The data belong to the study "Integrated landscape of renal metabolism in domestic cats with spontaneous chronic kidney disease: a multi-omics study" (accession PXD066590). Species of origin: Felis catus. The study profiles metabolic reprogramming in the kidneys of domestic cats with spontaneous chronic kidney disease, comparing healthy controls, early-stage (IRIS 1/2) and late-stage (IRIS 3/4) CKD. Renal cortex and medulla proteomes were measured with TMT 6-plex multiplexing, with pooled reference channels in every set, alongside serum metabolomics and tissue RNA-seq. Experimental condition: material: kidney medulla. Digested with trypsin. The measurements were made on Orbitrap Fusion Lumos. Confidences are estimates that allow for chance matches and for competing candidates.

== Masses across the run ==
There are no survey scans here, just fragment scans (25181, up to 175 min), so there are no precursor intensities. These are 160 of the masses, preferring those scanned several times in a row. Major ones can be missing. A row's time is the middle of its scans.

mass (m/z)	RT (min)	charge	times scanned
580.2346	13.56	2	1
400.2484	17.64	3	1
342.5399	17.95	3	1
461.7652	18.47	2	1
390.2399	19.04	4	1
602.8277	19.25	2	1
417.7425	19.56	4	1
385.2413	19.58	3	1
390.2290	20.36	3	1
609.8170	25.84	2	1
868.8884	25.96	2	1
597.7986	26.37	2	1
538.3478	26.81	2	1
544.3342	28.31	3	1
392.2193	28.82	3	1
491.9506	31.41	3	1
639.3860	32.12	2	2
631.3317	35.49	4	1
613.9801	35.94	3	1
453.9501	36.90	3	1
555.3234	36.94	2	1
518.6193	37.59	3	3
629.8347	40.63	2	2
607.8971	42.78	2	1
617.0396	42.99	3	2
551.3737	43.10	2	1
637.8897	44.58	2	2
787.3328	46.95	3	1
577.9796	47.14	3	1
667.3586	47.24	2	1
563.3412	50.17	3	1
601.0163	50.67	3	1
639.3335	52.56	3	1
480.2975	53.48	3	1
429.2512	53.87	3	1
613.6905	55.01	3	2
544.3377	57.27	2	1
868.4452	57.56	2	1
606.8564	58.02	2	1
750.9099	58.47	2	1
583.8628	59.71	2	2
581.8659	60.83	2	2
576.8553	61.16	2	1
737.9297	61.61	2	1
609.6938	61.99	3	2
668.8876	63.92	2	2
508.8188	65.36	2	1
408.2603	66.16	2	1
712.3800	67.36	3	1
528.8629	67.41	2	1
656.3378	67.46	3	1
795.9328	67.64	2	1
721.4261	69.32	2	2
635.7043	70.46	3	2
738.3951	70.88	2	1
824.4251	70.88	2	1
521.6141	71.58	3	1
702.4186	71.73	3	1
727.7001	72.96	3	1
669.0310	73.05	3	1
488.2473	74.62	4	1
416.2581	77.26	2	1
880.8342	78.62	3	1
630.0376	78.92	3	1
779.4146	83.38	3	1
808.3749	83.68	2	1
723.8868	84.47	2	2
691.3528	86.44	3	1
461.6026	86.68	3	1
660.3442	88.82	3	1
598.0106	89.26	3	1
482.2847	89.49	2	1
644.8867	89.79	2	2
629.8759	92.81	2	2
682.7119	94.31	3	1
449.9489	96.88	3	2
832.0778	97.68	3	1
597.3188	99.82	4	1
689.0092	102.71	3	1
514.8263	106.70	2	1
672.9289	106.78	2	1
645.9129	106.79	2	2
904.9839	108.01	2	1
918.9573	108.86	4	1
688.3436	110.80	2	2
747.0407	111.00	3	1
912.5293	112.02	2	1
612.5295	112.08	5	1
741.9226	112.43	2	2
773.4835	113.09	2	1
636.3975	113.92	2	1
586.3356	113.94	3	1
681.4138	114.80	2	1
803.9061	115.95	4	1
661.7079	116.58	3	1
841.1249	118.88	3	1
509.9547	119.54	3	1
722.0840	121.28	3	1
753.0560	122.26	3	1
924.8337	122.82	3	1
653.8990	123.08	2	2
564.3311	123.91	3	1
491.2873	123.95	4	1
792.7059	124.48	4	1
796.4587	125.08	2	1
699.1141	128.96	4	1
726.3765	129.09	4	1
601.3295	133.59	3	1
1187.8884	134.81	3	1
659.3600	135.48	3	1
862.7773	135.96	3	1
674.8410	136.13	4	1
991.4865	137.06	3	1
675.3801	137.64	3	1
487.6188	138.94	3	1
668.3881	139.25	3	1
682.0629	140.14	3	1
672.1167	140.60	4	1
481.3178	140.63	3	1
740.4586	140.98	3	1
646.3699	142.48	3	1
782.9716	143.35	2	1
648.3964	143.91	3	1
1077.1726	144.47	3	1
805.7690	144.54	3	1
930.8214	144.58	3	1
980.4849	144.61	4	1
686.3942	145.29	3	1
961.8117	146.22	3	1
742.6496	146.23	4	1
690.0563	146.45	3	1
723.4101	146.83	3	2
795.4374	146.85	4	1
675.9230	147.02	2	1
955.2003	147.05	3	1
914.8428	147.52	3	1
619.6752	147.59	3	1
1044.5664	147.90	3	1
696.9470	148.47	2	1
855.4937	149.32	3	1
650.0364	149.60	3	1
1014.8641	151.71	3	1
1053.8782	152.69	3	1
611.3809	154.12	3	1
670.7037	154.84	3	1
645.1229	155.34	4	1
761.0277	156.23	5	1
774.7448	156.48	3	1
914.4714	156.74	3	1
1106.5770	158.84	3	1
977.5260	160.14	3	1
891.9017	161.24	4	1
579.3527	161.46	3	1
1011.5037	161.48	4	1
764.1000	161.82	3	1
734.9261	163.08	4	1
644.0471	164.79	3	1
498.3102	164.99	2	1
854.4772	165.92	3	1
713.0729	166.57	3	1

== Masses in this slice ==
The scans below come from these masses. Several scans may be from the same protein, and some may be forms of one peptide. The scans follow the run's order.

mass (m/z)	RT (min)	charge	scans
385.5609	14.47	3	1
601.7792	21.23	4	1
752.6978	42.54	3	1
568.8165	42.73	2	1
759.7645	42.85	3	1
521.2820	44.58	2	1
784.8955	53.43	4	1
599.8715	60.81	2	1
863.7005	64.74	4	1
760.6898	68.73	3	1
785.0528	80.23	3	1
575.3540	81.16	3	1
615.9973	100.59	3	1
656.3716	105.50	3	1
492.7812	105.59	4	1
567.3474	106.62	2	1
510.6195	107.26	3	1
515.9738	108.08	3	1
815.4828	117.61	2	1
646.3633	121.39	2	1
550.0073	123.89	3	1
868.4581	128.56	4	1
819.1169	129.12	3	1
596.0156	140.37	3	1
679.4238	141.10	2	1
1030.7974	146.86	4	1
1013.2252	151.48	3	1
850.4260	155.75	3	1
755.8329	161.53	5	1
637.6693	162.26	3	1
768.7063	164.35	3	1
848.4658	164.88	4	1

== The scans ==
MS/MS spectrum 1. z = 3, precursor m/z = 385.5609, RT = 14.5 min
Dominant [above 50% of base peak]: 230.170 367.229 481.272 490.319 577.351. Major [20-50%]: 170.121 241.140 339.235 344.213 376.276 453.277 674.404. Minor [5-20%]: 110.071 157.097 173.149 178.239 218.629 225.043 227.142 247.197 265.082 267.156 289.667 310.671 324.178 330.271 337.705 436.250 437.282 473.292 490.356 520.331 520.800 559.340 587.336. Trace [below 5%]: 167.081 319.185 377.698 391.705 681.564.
Candidate sequences: {"[TMT6plex]-NHPGGSK[TMT6plex]": 0.99}
From: Large neutral amino acids transporter small subunit 2 (SLC7A8, A0ABI7YEF6)
Annotation: Imm-H = 110.071, cleaved tag = 230.170, b2^2 = 241.140, b3^2 = 289.667, y5^2 = 337.705, b1 = 344.213, y1 = 376.276, a2 = 453.277, b2 = 481.272, y3 = 520.331, y4-H2O = 559.340, y4 = 577.351, y5 = 674.404

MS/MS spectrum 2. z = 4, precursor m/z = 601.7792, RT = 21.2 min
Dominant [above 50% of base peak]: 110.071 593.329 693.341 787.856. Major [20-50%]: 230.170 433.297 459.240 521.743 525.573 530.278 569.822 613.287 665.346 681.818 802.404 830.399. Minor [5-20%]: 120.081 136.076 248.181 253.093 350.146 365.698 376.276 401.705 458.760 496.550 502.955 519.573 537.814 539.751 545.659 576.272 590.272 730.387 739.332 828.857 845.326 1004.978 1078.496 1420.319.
Candidate sequences: {"[TMT6plex]-NDAYHPDHFSC[Carbamidomethyl]THC[Carbamidomethyl]GK[TMT6plex]": 0.99}
From: LIM zinc finger domain containing 2 (LIMS2, A0ABI7YP24)
Annotation: Imm-H = 110.071, Imm-F = 120.081, Imm-Y = 136.076, cleaved tag = 230.170, internal-DH = 253.093, internal-HPD = 350.146, y4^2 = 365.698, y1 = 376.276, y2 = 433.297, b2 = 459.240, b7^2 = 521.743, y11^3 = 525.573, b3 = 530.278, y7^2 = 539.751, b8^2 = 590.272, y3 = 593.329, y8^2 = 613.287, a4 = 665.346, y9^2 = 681.818, b4 = 693.341, y4 = 730.387, y10^2 = 739.332, y11^2 = 787.856, a5 = 802.404, b12-H2O^2 = 828.857, b5 = 830.399, y7 = 1078.496

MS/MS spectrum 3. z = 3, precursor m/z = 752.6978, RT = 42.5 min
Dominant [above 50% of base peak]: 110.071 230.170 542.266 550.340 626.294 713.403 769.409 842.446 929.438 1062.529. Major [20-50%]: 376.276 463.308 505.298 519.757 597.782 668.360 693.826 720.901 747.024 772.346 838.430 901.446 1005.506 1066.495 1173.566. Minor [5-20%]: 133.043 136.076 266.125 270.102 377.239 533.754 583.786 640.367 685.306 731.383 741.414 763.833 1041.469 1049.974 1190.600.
Candidate sequences: {"[TMT6plex]-FQYTC[Carbamidomethyl]HQGYEYSSK[TMT6plex]": 0.99}
From: Sushi domain-containing protein (CFH, A0ABI7ZF47)
Annotation: Imm-H = 110.071, Imm-C(cam) = 133.043, Imm-Y = 136.076, cleaved tag = 230.170, internal-HQ = 266.125, y1 = 376.276, b1 = 377.239, y2 = 463.308, b2 = 505.298, b6^2 = 533.754, y3 = 550.340, b7^2 = 597.782, b8^2 = 626.294, a3 = 640.367, b3 = 668.360, y4 = 713.403, a4 = 741.414, precursor-NH3^3 = 747.024, b10-NH3^2 = 763.833, b4 = 769.409, b10^2 = 772.346, y5 = 842.446, a5 = 901.446, b5 = 929.438, y6 = 1005.506, y7 = 1062.529, b6 = 1066.495, y8-NH3 = 1173.566, y8 = 1190.600

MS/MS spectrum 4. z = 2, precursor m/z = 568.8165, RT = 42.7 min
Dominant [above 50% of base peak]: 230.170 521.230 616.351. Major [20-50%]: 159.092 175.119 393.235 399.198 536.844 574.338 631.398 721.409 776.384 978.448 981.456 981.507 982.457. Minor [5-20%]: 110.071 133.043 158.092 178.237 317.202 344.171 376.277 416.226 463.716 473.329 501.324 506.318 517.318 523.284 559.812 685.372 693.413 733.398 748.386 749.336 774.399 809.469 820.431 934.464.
Candidate sequences: {"[TMT6plex]-SSLGFPGSR": 0.99}
From: PDZ domain-containing protein (USH1C, A0ABI7XVH8)
Annotation: y1-NH3 = 158.092, y1 = 175.119, cleaved tag = 230.170, b1 = 317.202, y4-NH3 = 399.198, y4 = 416.226, b3 = 517.318, precursor-H2O^2 = 559.812, b4 = 574.338, a5 = 693.413, b5 = 721.409, y7 = 733.398, y8 = 820.431
Apparently also in the isolation window: [TMT6plex]-GTLDC[Carbamidomethyl]WR [z=2] - b3 = 501.324, y3 = 521.230, b4 = 616.351, y5 = 749.336, b5 = 776.384

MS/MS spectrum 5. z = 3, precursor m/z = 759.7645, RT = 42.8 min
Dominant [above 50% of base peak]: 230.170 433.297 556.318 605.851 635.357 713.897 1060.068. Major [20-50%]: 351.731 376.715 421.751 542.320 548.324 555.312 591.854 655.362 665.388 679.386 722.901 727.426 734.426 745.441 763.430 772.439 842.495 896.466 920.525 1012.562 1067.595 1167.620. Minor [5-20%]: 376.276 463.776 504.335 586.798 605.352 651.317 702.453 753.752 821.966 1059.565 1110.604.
Candidate sequences: {"[TMT6plex]-K[TMT6plex]DHSGQVFSVVSN[Deamidated]GK[TMT6plex]": 0.99}
From: Thrombospondin 1 (THBS1, A0ABI7YQD1)
Annotation: cleaved tag = 230.170, b2^2 = 351.731, y1 = 376.276, y2 = 433.297, b4^2 = 463.776, y3 = 548.324, b6^2 = 556.318, b7^2 = 605.851, y4 = 635.357, b8^2 = 679.386, b2 = 702.453, b9-H2O^2 = 713.897, b9^2 = 722.901, y5 = 734.426, b10-H2O^2 = 763.430, b10^2 = 772.439, b11^2 = 821.966, y7 = 920.525, y8 = 1067.595

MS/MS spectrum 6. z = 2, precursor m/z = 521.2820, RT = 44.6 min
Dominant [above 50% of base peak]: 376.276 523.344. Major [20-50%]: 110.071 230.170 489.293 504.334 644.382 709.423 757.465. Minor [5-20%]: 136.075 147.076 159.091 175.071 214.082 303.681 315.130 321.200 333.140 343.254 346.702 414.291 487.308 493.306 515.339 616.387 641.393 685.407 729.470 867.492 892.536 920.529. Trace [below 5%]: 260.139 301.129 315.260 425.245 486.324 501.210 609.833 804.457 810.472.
Candidate sequences: {"SSGTWFK[TMT6plex]": 0.99}
From: Sushi domain-containing protein (CFH, A0ABI7ZF47)
Annotation: a2 = 147.076, Imm-W = 159.091, b2 = 175.071, b3-H2O = 214.082, cleaved tag = 230.170, b4-H2O = 315.130, b4 = 333.140, y1 = 376.276, y5-H2O^2 = 425.245, b5-H2O = 501.210, y2 = 523.344, y3 = 709.423, y4 = 810.472, y5 = 867.492

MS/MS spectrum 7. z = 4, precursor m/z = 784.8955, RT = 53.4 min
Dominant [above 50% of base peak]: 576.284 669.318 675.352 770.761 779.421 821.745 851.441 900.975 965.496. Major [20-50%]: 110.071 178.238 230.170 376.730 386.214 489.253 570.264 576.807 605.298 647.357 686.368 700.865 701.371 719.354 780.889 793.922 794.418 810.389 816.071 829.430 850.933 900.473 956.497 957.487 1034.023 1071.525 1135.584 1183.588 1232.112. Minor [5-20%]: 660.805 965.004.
Candidate sequences: {"[TMT6plex]-GSDSVPGQNHEVNSVFTPSSEPLRPGGR": 0.99}
From: Phosphoribosyltransferase domain-containing protein (UPRT, A0ABI7VSL5)
Annotation: Imm-H = 110.071, cleaved tag = 230.170, y7^2 = 376.730, y4 = 386.214, b3 = 489.253, b4 = 576.284, y11^2 = 576.807, a5 = 647.357, b11-NH3^2 = 660.805, b11^2 = 669.318, b5 = 675.352, y13^2 = 700.865, y13^2 13C = 701.371, y15^2 = 793.922, y15^2 13C = 794.418, b14-H2O^2 = 810.389, b7 = 829.430, y16^2 = 850.933, y17^2 = 900.473, y17^2 13C = 900.975, y18-NH3^2 = 956.497, b8 = 957.487, y18^2 = 965.004, b9 = 1071.525, y11-NH3 = 1135.584

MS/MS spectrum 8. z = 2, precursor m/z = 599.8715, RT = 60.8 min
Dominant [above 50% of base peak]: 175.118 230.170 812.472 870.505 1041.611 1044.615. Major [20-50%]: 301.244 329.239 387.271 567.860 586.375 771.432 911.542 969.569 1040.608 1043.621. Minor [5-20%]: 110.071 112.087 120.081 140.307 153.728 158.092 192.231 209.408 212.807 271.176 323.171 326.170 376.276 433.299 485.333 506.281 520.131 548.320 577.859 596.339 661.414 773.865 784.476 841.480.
Candidate sequences: {"[TMT6plex]-VVGTPEVLR": 0.99}
From: EH domain containing 2 (EHD2, A0ABI8ACV1)
Annotation: Imm-R-NH3 = 112.087, y1-NH3 = 158.092, y1 = 175.118, cleaved tag = 230.170, y2-NH3 = 271.176, a1 = 301.244, internal-PEV = 326.170, b1 = 329.239, y3 = 387.271, b3 = 485.333, b4 = 586.375, y5-NH3 = 596.339, y7 = 771.432, a6 = 784.476, b6 = 812.472, y8 = 870.505, b7 = 911.542

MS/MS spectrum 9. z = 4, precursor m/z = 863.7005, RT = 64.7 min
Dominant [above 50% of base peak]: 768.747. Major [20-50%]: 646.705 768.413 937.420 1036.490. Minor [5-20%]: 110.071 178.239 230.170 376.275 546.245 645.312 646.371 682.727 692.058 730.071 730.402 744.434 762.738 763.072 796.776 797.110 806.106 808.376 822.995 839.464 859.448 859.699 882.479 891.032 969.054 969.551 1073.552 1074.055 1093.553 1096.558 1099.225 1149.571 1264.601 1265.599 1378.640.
Candidate sequences: {"[TMT6plex]-VK[TMT6plex]ETQK[TMT6plex]ENYEHNDLVEYVC[Carbamidomethyl]NPR": 0.90}
From: Sushi domain-containing protein (CFH, A0ABI7ZF47)
Annotation: Imm-H = 110.071, cleaved tag = 230.170, y4 = 546.245, y5 = 645.312, b10^3 = 646.371, b10^3 13C = 646.705, b11^3 = 692.058, b12^3 = 730.071, b12^3 13C = 730.402, b13^3 = 768.413, b13^3 13C = 768.747, b14^3 = 806.106, y6 = 808.376, b8^2 = 822.995, precursor-NH3^4 = 859.448, precursor-NH3^4 13C = 859.699, y7 = 937.420, b10^2 = 969.054, b10^2 13C = 969.551, y8 = 1036.490, y9 = 1149.571, y10 = 1264.601, y10 13C = 1265.599, y11 = 1378.640

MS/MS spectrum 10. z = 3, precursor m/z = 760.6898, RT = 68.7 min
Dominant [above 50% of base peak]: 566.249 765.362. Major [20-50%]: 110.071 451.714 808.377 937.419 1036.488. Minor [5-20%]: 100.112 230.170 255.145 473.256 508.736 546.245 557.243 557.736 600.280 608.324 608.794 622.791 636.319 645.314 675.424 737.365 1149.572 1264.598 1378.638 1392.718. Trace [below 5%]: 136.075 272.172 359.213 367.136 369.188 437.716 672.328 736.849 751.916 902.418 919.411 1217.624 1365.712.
Compared with scan 9, this peptide measures about 1171.73 Da lighter. Recurring here: that scan's y4, y5, y6, y7, y8, y9, y10 and y11.
Candidate sequences: {"[TMT6plex]-ENYEHNDLVEYVC[Carbamidomethyl]NPR": 0.99}
From: Sushi domain-containing protein (CFH, A0ABI7ZF47)
Annotation: Imm-H = 110.071, Imm-Y = 136.075, cleaved tag = 230.170, y2-NH3 = 255.145, y2 = 272.172, b1 = 359.213, internal-HND = 367.136, y3-NH3 = 369.188, b5^2 = 451.714, b2 = 473.256, b6^2 = 508.736, y4 = 546.245, b7-H2O^2 = 557.243, b7-NH3^2 = 557.736, b7^2 = 566.249, a3 = 608.324, b8^2 = 622.791, b3 = 636.319, y5 = 645.314, b9^2 = 672.328, b10^2 = 736.849, a4 = 737.365, b4 = 765.362, y6 = 808.377, b5 = 902.418, y7-H2O = 919.411, y7 = 937.419, y8 = 1036.488, y9 = 1149.572, y10 = 1264.598, y11 = 1378.638

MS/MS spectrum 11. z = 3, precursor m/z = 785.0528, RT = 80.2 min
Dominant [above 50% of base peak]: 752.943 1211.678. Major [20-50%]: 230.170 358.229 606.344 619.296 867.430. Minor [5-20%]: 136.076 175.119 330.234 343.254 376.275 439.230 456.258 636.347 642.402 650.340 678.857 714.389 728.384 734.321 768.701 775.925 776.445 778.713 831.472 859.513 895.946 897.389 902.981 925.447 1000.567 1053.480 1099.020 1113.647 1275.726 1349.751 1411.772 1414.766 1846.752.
Candidate sequences: no confident match

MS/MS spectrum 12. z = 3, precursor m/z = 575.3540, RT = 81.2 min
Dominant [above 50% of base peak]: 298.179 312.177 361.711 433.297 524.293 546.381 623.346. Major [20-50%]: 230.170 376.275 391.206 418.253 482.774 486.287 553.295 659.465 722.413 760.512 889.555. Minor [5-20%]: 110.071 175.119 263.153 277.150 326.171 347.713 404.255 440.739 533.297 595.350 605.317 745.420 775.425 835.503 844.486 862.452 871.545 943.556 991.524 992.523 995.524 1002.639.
Candidate sequences: {"[TMT6plex]-QQHVIETLIGK[TMT6plex]": 0.99}
From: T-complex protein 1 subunit epsilon (CCT5, A0ABI7YZ56)
Annotation: Imm-H = 110.071, cleaved tag = 230.170, b3^2 = 312.177, b4^2 = 361.711, y1 = 376.275, b5^2 = 418.253, y2 = 433.297, b6^2 = 482.774, b2 = 486.287, b7-H2O^2 = 524.293, b7^2 = 533.297, y3 = 546.381, a3 = 595.350, b3 = 623.346, y4 = 659.465, b4 = 722.413, y5 = 760.512, b5 = 835.503, y6-H2O = 871.545, y6 = 889.555, y7 = 1002.639

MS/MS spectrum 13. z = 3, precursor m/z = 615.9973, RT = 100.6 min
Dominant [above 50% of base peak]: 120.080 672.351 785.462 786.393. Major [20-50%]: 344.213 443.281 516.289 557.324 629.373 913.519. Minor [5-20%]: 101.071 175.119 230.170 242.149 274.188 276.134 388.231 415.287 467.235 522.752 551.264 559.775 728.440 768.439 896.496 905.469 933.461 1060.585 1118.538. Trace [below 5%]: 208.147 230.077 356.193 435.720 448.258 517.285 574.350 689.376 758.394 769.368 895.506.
Candidate sequences: {"[TMT6plex]-GGVNDNFQGVLQNVR": 0.99}
From: Thrombospondin 1 (THBS1, A0ABI7YQD1)
Annotation: Imm-Q = 101.071, Imm-F = 120.080, y1 = 175.119, internal-ND = 230.077, cleaved tag = 230.170, internal-LQ = 242.149, y2 = 274.188, internal-FQ = 276.134, b2 = 344.213, internal-LQN = 356.193, y3 = 388.231, a3 = 415.287, b3 = 443.281, y4 = 516.289, b4 = 557.324, y5 = 629.373, b5 = 672.351, y6 = 728.440, a6 = 758.394, y7-NH3 = 768.439, b6-NH3 = 769.368, y7 = 785.462, b6 = 786.393, y8-NH3 = 896.496, a7 = 905.469, y8 = 913.519, b7 = 933.461, y9 = 1060.585, b9 = 1118.538

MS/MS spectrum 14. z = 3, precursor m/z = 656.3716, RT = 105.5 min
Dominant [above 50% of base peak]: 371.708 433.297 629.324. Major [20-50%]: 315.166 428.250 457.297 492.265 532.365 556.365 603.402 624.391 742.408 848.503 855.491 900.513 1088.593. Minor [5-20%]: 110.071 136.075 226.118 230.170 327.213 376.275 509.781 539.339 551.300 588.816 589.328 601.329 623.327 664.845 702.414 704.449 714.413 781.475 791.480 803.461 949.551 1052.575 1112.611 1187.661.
Candidate sequences: {"[TMT6plex]-FDHILYTGSTAVGK[TMT6plex]": 0.99}
From: Aldehyde dehydrogenase (ALDH3A2, A0ABI7XY13)
Annotation: Imm-H = 110.071, Imm-Y = 136.075, cleaved tag = 230.170, b3^2 = 315.166, b4^2 = 371.708, y1 = 376.275, b5^2 = 428.250, y2 = 433.297, b2 = 492.265, b6^2 = 509.781, y3 = 532.365, b7-H2O^2 = 551.300, b8^2 = 588.816, a3 = 601.329, y4 = 603.402, b9-H2O^2 = 623.327, b3 = 629.324, y5 = 704.449, a4 = 714.413, b4 = 742.408, y6 = 791.480, y7 = 848.503, b5 = 855.491, y8 = 949.551, y9 = 1112.611

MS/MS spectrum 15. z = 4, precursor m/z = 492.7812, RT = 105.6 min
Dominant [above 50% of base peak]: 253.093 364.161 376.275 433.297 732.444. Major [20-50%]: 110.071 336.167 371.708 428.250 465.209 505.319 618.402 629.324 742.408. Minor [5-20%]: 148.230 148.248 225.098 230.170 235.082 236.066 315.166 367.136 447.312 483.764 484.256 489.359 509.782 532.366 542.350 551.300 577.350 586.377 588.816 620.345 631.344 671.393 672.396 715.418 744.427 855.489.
Candidate sequences: {"[TMT6plex]-FDHILYTGSTAVGK[TMT6plex] isolated at M+1": 0.99}
From: Aldehyde dehydrogenase (ALDH3A2, A0ABI7XY13)
Annotation: Imm-H = 110.071, cleaved tag = 230.170, b3^2 = 315.166, b4^2 = 371.708, y1 = 376.275, b5^2 = 428.250, y2 = 433.297, b6^2 = 509.782, y3 = 532.366, b7-H2O^2 = 551.300, y4-NH3 = 586.377, b8^2 = 588.816, b3 = 629.324, b4 = 742.408, b5 = 855.489

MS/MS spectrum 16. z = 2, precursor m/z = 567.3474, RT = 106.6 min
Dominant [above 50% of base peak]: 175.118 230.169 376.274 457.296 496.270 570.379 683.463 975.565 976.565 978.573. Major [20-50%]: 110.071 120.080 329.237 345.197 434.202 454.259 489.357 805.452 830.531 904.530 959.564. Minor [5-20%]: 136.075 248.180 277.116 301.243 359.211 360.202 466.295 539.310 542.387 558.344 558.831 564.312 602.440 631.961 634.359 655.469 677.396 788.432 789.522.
Candidate sequences: {"[TMT6plex]-VQLIFER": 0.99}
From: RRM domain-containing protein (SART3, A0ABI8A6E9)
Annotation: Imm-F = 120.080, y1 = 175.118, cleaved tag = 230.169, internal-FE = 277.116, a1 = 301.243, b1 = 329.237, y3-NH3 = 434.202, b2 = 457.296, a3 = 542.387, precursor-H2O^2 = 558.344, precursor-NH3^2 = 558.831, y4 = 564.312, b3 = 570.379, a4 = 655.469, y5 = 677.396, b4 = 683.463, y6-NH3 = 788.432, y6 = 805.452, b5 = 830.531, b6 = 959.564

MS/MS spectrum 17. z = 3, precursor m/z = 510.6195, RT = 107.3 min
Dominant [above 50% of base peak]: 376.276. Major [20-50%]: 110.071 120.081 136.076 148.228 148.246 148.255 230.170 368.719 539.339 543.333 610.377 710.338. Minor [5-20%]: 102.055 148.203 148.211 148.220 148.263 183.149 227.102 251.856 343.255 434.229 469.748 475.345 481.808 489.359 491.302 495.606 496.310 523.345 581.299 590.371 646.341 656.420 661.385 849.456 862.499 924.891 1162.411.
Candidate sequences: {"[TMT6plex]-M[Oxidation]GFEPLAYK[TMT6plex]": 0.99}
From: 4-hydroxyphenylpyruvate dioxygenase (HPD, A0ABI7Z1G3)
Annotation: Imm-E = 102.055, Imm-F = 120.081, Imm-Y = 136.076, cleaved tag = 230.170, y1 = 376.276, b2 = 434.229, y2 = 539.339, b3 = 581.299, y3 = 610.377, b4-CH4SO = 646.341, b4 = 710.338

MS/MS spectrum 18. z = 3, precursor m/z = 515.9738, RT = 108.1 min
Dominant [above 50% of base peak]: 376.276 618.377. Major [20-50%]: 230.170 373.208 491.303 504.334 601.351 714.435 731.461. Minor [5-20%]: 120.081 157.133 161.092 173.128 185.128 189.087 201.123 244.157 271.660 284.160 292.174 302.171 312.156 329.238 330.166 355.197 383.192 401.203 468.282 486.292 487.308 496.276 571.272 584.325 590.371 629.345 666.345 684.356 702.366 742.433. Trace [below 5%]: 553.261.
Candidate sequences: {"TSIAIDTIINQK[TMT6plex]": 0.99}
From: ATP synthase subunit alpha (ATP5F1A, A0ABI7YD11)
Annotation: internal-IA-CO = 157.133, a2 = 161.092, internal-SI-CO = 173.128, internal-IA = 185.128, b2 = 189.087, internal-SI = 201.123, cleaved tag = 230.170, y2-NH3^2 = 244.157, b3-H2O = 284.160, b3 = 302.171, internal-IDT-H2O = 312.156, internal-IDT = 330.166, b4-H2O = 355.197, b4 = 373.208, y1 = 376.276, internal-AIDT = 401.203, b5-H2O = 468.282, b5 = 486.292, y2-NH3 = 487.308, y2 = 504.334, y3-NH3 = 601.351, y3 = 618.377, b7-H2O = 684.356, b7 = 702.366, y4-NH3 = 714.435, y4 = 731.461

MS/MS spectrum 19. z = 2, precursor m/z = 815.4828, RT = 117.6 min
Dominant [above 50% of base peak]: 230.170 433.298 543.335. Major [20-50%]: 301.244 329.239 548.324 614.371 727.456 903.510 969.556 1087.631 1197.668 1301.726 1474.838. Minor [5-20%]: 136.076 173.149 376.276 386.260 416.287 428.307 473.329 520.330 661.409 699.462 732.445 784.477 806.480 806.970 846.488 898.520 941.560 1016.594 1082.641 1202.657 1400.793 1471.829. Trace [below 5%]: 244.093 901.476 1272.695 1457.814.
Candidate sequences: {"[TMT6plex]-VVDALGNAIDGK[TMT6plex]": 0.99}
From: ATP synthase subunit alpha (ATP5F1A, A0ABI7YD11)
Annotation: cleaved tag = 230.170, a1 = 301.244, b1 = 329.239, y1 = 376.276, b2 = 428.307, y2 = 433.298, b3 = 543.335, y3 = 548.324, b4 = 614.371, y4 = 661.409, a5 = 699.462, b5 = 727.456, y5 = 732.445, b6 = 784.477, precursor-H2O^2 = 806.480, precursor-NH3^2 = 806.970, y6 = 846.488, b7 = 898.520, y7 = 903.510, a8 = 941.560, b8 = 969.556, y8 = 1016.594, b9 = 1082.641, y9 = 1087.631, b10 = 1197.668, y10 = 1202.657, y11 = 1301.726

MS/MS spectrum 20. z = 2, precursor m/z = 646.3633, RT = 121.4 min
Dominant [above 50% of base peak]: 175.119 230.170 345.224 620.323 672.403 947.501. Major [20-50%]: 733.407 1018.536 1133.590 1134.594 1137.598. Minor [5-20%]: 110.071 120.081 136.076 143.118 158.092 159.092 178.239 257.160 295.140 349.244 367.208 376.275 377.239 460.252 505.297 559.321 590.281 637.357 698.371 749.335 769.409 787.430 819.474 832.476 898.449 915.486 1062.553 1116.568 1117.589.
Candidate sequences: {"[TMT6plex]-FQDLVDAVR": 0.99}
From: Thrombospondin 1 (THBS1, A0ABI7YQD1)
Annotation: Imm-F = 120.081, y1-NH3 = 158.092, y1 = 175.119, cleaved tag = 230.170, y2-NH3 = 257.160, y3 = 345.224, a1 = 349.244, b1 = 377.239, y4 = 460.252, b2 = 505.297, y5 = 559.321, b3 = 620.323, precursor-H2O^2 = 637.357, y6 = 672.403, b4 = 733.407, y7 = 787.430, b5 = 832.476, y8 = 915.486, b6 = 947.501, b7 = 1018.536

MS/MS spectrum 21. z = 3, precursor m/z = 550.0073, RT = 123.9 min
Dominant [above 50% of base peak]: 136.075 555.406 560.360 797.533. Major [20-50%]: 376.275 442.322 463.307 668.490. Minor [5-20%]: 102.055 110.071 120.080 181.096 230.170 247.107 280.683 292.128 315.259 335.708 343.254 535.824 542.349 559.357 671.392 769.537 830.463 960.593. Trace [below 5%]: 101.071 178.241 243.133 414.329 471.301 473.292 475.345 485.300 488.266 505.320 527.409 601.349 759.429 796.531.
Candidate sequences: {"[TMT6plex]-IVILEYQPSK[TMT6plex]": 0.99}
From: Splicing factor 3B subunit 3 (SF3B3, M3WBJ5)
Annotation: Imm-Q = 101.071, Imm-E = 102.055, Imm-Y = 136.075, cleaved tag = 230.170, internal-LE = 243.133, y3^2 = 280.683, internal-YQ = 292.128, a1 = 315.259, y4-H2O^2 = 335.708, b1 = 343.254, y1 = 376.275, a2 = 414.329, b2 = 442.322, y2 = 463.307, a3 = 527.409, y3-H2O = 542.349, b3 = 555.406, y3 = 560.360, b4 = 668.490, y4-NH3 = 671.392, a5 = 769.537, b5 = 797.533, b6 = 960.593

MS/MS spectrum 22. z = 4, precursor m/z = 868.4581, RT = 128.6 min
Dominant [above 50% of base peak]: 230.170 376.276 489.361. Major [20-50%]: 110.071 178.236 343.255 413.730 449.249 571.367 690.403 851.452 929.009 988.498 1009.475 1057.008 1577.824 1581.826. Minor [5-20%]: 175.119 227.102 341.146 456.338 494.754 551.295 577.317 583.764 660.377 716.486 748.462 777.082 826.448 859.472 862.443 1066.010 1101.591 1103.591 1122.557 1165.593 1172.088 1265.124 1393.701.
Candidate sequences: {"TAVIDHHNYDISDLGQHTLIVADPENLLK[TMT6plex]": 0.90}
From: Dolichyl-diphosphooligosaccharide--protein glycosyltransferase 48 kDa subunit (DDOST, A0ABI7ZZP4)
Annotation: Imm-H = 110.071, cleaved tag = 230.170, internal-PEN = 341.146, y1 = 376.276, y2 = 489.361, b10^2 = 583.764, y4 = 716.486, b18^2 = 1009.475, b19-H2O^2 = 1057.008, b19^2 = 1066.010, b20^2 = 1122.557, b21^2 = 1172.088, b23^2 = 1265.124

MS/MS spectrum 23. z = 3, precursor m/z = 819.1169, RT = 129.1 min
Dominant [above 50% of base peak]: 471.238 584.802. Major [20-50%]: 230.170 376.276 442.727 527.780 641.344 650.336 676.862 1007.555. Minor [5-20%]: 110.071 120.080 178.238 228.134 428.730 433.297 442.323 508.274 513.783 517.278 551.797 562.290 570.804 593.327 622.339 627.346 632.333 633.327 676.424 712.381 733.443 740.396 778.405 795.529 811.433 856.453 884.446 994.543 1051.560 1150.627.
Candidate sequences: {"[TMT6plex]-LVYAGSSSGVVQAPVAFC[Carbamidomethyl]GK[TMT6plex]": 0.99}
From: Semaphorin 4D (SEMA4D, A0ABI7WTC8)
Annotation: Imm-F = 120.080, cleaved tag = 230.170, y1 = 376.276, y2 = 433.297, b2 = 442.323, y3 = 593.327, b4 = 676.424, b5 = 733.443, y4 = 740.396, y5 = 811.433, b8 = 994.543, y7 = 1007.555, b9 = 1051.560, b10 = 1150.627

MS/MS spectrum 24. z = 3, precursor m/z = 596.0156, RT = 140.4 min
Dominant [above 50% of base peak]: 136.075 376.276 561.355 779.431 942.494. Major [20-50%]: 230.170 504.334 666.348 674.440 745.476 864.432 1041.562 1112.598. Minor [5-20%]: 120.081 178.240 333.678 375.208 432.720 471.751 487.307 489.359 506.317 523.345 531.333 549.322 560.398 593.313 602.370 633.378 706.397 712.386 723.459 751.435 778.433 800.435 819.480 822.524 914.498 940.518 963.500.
Candidate sequences: {"[TMT6plex]-LYC[Carbamidomethyl]IYVAIGQK[TMT6plex]": 0.99}
From: ATP synthase subunit alpha (ATP5F1A, A0ABI7YD11)
Annotation: Imm-Y = 136.075, cleaved tag = 230.170, y1 = 376.276, y2-NH3 = 487.307, y2 = 504.334, b2 = 506.317, y3 = 561.355, b3 = 666.348, y4 = 674.440, y5 = 745.476, a4 = 751.435, b4 = 779.431, a5 = 914.498, b5 = 942.494, b6 = 1041.562, b7 = 1112.598

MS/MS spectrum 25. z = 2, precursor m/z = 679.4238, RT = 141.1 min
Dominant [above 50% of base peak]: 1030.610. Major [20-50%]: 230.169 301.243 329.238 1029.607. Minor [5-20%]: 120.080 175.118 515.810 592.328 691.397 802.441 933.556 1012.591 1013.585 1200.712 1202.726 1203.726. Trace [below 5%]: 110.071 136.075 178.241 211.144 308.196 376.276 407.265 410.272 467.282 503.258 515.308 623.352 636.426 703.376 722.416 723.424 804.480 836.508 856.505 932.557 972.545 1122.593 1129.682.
Candidate sequences: {"[TMT6plex]-VPPLVTSFIR": 0.99}
From: Glutathione-dependent dehydroascorbate reductase (GSTO1, A0ABI7VZB1)
Annotation: Imm-F = 120.080, y1 = 175.118, cleaved tag = 230.169, a1 = 301.243, internal-PPL = 308.196, b1 = 329.238, internal-PPLV = 407.265, y9^2 = 515.308, y5 = 623.352, b4 = 636.426, y6 = 722.416, y8 = 932.557, y9-NH3 = 1012.591, y9 = 1029.607
Apparently also in the isolation window: [TMT6plex]-FSQVISSSGIVSLGVGDR [z=3] - y5 = 503.258, b3 = 592.328, b4 = 691.397, y7 = 703.376, y8 = 802.441, b5 = 804.480, y10 = 972.545, b9 = 1122.593

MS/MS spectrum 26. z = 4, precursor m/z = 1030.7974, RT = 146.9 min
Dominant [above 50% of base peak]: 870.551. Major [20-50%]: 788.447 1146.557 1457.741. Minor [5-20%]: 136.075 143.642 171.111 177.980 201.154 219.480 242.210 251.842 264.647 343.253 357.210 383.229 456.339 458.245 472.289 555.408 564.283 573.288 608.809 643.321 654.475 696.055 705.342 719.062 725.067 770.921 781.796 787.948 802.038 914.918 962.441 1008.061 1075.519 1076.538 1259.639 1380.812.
Candidate sequences: unknown

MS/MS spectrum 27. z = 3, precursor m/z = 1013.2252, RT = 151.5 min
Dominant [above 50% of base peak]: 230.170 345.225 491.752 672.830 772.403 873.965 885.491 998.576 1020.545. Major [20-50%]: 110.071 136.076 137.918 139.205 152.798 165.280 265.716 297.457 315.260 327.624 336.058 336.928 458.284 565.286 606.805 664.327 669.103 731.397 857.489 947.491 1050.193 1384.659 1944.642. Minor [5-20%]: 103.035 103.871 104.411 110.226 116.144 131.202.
Candidate sequences: {"[TMT6plex]-IEDANLIPPVPDDK[TMT6plex]FQDLVDAVR": 0.60}
From: Thrombospondin 1 (THBS1, A0ABI7YQD1), if the peptide is right
Annotation: cleaved tag = 230.170, a1 = 315.260, y3 = 345.225, b5 = 772.403, a6 = 857.489, y13^2 = 873.965, b6 = 885.491, b7 = 998.576, y16^2 = 1020.545

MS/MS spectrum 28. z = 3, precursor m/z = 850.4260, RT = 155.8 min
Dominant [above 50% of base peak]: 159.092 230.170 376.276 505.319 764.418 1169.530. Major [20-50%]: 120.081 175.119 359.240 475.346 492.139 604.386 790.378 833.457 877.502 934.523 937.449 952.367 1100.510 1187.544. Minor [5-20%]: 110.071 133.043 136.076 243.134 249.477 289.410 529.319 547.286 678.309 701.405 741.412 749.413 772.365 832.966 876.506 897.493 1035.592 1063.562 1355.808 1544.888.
Candidate sequences: {"[TMT6plex]-SEENTFYSWLEGLC[Carbamidomethyl]VEK[TMT6plex]": 0.99}
From: ERO1-like protein alpha (ERO1A, A0ABI7WGJ7)
Annotation: Imm-F = 120.081, Imm-C(cam) = 133.043, Imm-Y = 136.076, Imm-W = 159.092, cleaved tag = 230.170, internal-LE = 243.134, y1 = 376.276, y2 = 505.319, y3 = 604.386, y4 = 764.418, b5-H2O = 772.365, b5 = 790.378, y5 = 877.502, y6 = 934.523, b6 = 937.449, y7 = 1063.562, b7 = 1100.510, b8-H2O = 1169.530, b8 = 1187.544

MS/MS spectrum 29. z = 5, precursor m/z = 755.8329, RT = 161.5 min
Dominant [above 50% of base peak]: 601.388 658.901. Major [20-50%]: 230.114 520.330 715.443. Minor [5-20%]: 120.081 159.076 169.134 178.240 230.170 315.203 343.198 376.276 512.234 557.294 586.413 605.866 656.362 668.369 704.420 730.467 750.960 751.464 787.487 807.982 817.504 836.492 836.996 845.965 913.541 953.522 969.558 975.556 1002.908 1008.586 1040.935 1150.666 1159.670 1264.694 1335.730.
Candidate sequences: {"TGAIVDVPVGEELLGRVVDALGNAIDGK[TMT6plex]GPIGSK[TMT6plex]": 0.90}
From: ATP synthase subunit alpha (ATP5F1A, A0ABI7YD11)
Annotation: b2 = 159.076, b3 = 230.114, cleaved tag = 230.170, a4 = 315.203, b4 = 343.198, y1 = 376.276, internal-PVGEE = 512.234, y3 = 520.330, b6 = 557.294, y8^2 = 601.388, b7 = 656.362, y9^2 = 658.901, y10^2 = 715.443, y5 = 730.467, y11^2 = 750.960, y11^2 13C = 751.464, y6 = 787.487, y12^2 = 807.982, y13^2 = 836.492, y13^2 13C = 836.996

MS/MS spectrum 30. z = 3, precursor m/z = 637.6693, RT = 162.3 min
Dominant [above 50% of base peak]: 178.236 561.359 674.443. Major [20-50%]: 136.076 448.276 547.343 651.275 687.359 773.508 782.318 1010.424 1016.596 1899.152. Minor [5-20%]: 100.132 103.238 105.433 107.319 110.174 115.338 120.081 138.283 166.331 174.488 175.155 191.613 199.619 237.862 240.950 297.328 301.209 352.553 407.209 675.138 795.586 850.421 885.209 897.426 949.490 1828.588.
Candidate sequences: {"[TMT6plex]-AFLLVQDIMEDTMR": 0.99}
From: Macrophage colony-stimulating factor 1 (CSF1, A0ABI7ZX96)
Annotation: Imm-F = 120.081, b1 = 301.209, y3 = 407.209, b2 = 448.276, b3 = 561.359, y5 = 651.275, b4 = 674.443, b5 = 773.508, y6 = 782.318, y8 = 1010.424, b7 = 1016.596

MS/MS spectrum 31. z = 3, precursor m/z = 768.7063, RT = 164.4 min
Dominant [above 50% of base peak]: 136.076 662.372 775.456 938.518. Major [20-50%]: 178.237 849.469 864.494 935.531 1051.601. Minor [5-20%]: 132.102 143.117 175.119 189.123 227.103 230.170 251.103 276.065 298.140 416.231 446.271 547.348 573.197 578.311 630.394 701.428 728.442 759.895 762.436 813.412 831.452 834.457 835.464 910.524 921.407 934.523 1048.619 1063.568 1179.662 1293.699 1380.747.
Candidate sequences: {"[TMT6plex]-GFLDLYLQNSPEAC[Carbamidomethyl]DYGL": 0.99}
From: Glutathione-dependent dehydroascorbate reductase (GSTO1, A0ABI7VZB1)
Annotation: y1 = 132.102, Imm-Y = 136.076, y2 = 189.123, internal-PE = 227.103, cleaved tag = 230.170, internal-C[Carbamidomethyl]D = 276.065, internal-PEA = 298.140, b3 = 547.348, internal-PEAC[Carbamidomethyl]D = 573.197, b4 = 662.372, b5 = 775.456, a6 = 910.524, b6 = 938.518, b7 = 1051.601, b8 = 1179.662, b9 = 1293.699, b10 = 1380.747
Apparently also in the isolation window: [TMT6plex]-ANYLASPPLVIAYAIAGTIR [z=3] - y1 = 175.119, y4 = 446.271, b3 = 578.311, y6 = 630.394, y7 = 701.428, b5 = 762.436, b6 = 849.469, y8 = 864.494, y9 = 935.531, y10 = 1048.619

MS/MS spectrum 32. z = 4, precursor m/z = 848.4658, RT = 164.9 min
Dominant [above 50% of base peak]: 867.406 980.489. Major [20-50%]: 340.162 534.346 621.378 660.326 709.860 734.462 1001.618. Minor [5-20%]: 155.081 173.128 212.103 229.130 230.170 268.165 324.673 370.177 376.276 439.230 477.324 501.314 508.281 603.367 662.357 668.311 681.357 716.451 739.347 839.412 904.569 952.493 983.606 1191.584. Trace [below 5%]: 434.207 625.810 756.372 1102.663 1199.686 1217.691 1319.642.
Candidate sequences: {"[TMT6plex]-FMC[Carbamidomethyl]AQLPNQVLESISIIDTPGILSGTK[TMT6plex]": 0.99}
From: EH domain containing 2 (EHD2, A0ABI8ACV1)
Annotation: internal-PG = 155.081, internal-PN = 212.103, cleaved tag = 230.170, internal-PGI = 268.165, internal-PNQ = 340.162, y1 = 376.276, internal-PNQV = 439.230, y2 = 477.324, y8^2 = 501.314, b2 = 508.281, y3 = 534.346, y4-H2O = 603.367, y4 = 621.378, b3 = 668.311, internal-PNQVLE = 681.357, y5-H2O = 716.451, y5 = 734.462, b4 = 739.347, a5 = 839.412, b5 = 867.406, y7 = 904.569, a6 = 952.493, b6 = 980.489, y8-H2O = 983.606, y8 = 1001.618, y9 = 1102.663, b8 = 1191.584, y10-H2O = 1199.686, y10 = 1217.691, b9 = 1319.642

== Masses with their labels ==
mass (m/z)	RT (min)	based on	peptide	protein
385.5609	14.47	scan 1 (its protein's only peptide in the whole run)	[TMT6plex]-NHPGGSK[TMT6plex]	SLC7A8 (rests on one peptide)
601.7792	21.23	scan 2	[TMT6plex]-NDAYHPDHFSC[Carbamidomethyl]THC[Carbamidomethyl]GK[TMT6plex]	LIMS2
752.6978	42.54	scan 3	[TMT6plex]-FQYTC[Carbamidomethyl]HQGYEYSSK[TMT6plex]	CFH
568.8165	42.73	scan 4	[TMT6plex]-SSLGFPGSR	USH1C
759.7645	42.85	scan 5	[TMT6plex]-K[TMT6plex]DHSGQVFSVVSN[Deamidated]GK[TMT6plex]	THBS1
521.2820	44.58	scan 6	SSGTWFK[TMT6plex]	CFH
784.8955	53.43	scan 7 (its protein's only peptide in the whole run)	[TMT6plex]-GSDSVPGQNHEVNSVFTPSSEPLRPGGR	UPRT (rests on one peptide)
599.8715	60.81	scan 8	[TMT6plex]-VVGTPEVLR	EHD2
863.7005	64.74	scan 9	[TMT6plex]-VK[TMT6plex]ETQK[TMT6plex]ENYEHNDLVEYVC[Carbamidomethyl]NPR	CFH
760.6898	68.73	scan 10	[TMT6plex]-ENYEHNDLVEYVC[Carbamidomethyl]NPR	CFH
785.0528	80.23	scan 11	unlabelled	-
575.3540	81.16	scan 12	[TMT6plex]-QQHVIETLIGK[TMT6plex]	CCT5
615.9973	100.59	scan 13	[TMT6plex]-GGVNDNFQGVLQNVR	THBS1
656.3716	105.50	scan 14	[TMT6plex]-FDHILYTGSTAVGK[TMT6plex]	ALDH3A2
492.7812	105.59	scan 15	[TMT6plex]-FDHILYTGSTAVGK[TMT6plex] isolated at M+1	ALDH3A2
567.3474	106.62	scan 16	[TMT6plex]-VQLIFER	SART3
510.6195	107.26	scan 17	[TMT6plex]-M[Oxidation]GFEPLAYK[TMT6plex]	HPD
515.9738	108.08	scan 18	TSIAIDTIINQK[TMT6plex]	ATP5F1A
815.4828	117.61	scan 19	[TMT6plex]-VVDALGNAIDGK[TMT6plex]	ATP5F1A
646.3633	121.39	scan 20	[TMT6plex]-FQDLVDAVR	THBS1
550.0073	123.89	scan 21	[TMT6plex]-IVILEYQPSK[TMT6plex]	SF3B3
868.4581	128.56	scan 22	TAVIDHHNYDISDLGQHTLIVADPENLLK[TMT6plex]	DDOST
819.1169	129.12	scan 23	[TMT6plex]-LVYAGSSSGVVQAPVAFC[Carbamidomethyl]GK[TMT6plex]	SEMA4D
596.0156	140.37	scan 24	[TMT6plex]-LYC[Carbamidomethyl]IYVAIGQK[TMT6plex]	ATP5F1A
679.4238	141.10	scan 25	[TMT6plex]-VPPLVTSFIR	GSTO1
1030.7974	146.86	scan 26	unlabelled	-
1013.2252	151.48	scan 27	[TMT6plex]-IEDANLIPPVPDDK[TMT6plex]FQDLVDAVR (uncertain)	THBS1, if the peptide is right
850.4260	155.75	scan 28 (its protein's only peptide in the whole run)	[TMT6plex]-SEENTFYSWLEGLC[Carbamidomethyl]VEK[TMT6plex]	ERO1A (rests on one peptide)
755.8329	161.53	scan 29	TGAIVDVPVGEELLGRVVDALGNAIDGK[TMT6plex]GPIGSK[TMT6plex]	ATP5F1A
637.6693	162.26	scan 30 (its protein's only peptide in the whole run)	[TMT6plex]-AFLLVQDIMEDTMR	CSF1 (rests on one peptide)
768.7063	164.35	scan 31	[TMT6plex]-GFLDLYLQNSPEAC[Carbamidomethyl]DYGL	GSTO1
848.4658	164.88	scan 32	[TMT6plex]-FMC[Carbamidomethyl]AQLPNQVLESISIIDTPGILSGTK[TMT6plex]	EHD2

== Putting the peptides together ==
- Scans 3, 6, 9 and 10: 4 peptides of Sushi domain-containing protein (CFH, A0ABI7ZF47). These scans cover residues 233-246, 521-527 and 640-661 of its 1181 residues.
- Scans 5, 13 and 20: 3 peptides of Thrombospondin 1 (THBS1, A0ABI7YQD1). These scans cover residues 75-83, 110-124 and 202-216 of its 1170 residues. Scan 27 may belong here too.
- Scans 8 and 32: 2 peptides of EH domain containing 2 (EHD2, A0ABI8ACV1). These scans cover residues 136-162 and 243-251 of its 543 residues.
- Scans 18, 19, 24 and 29: 4 peptides of ATP synthase subunit alpha (ATP5F1A, A0ABI7YD11). These scans cover residues 134-167, 219-230 and 242-252 of its 553 residues.
- Scans 25 and 31: 2 peptides of Glutathione-dependent dehydroascorbate reductase (GSTO1, A0ABI7VZB1). These scans cover residues 198-207 and 299-316 of its 316 residues.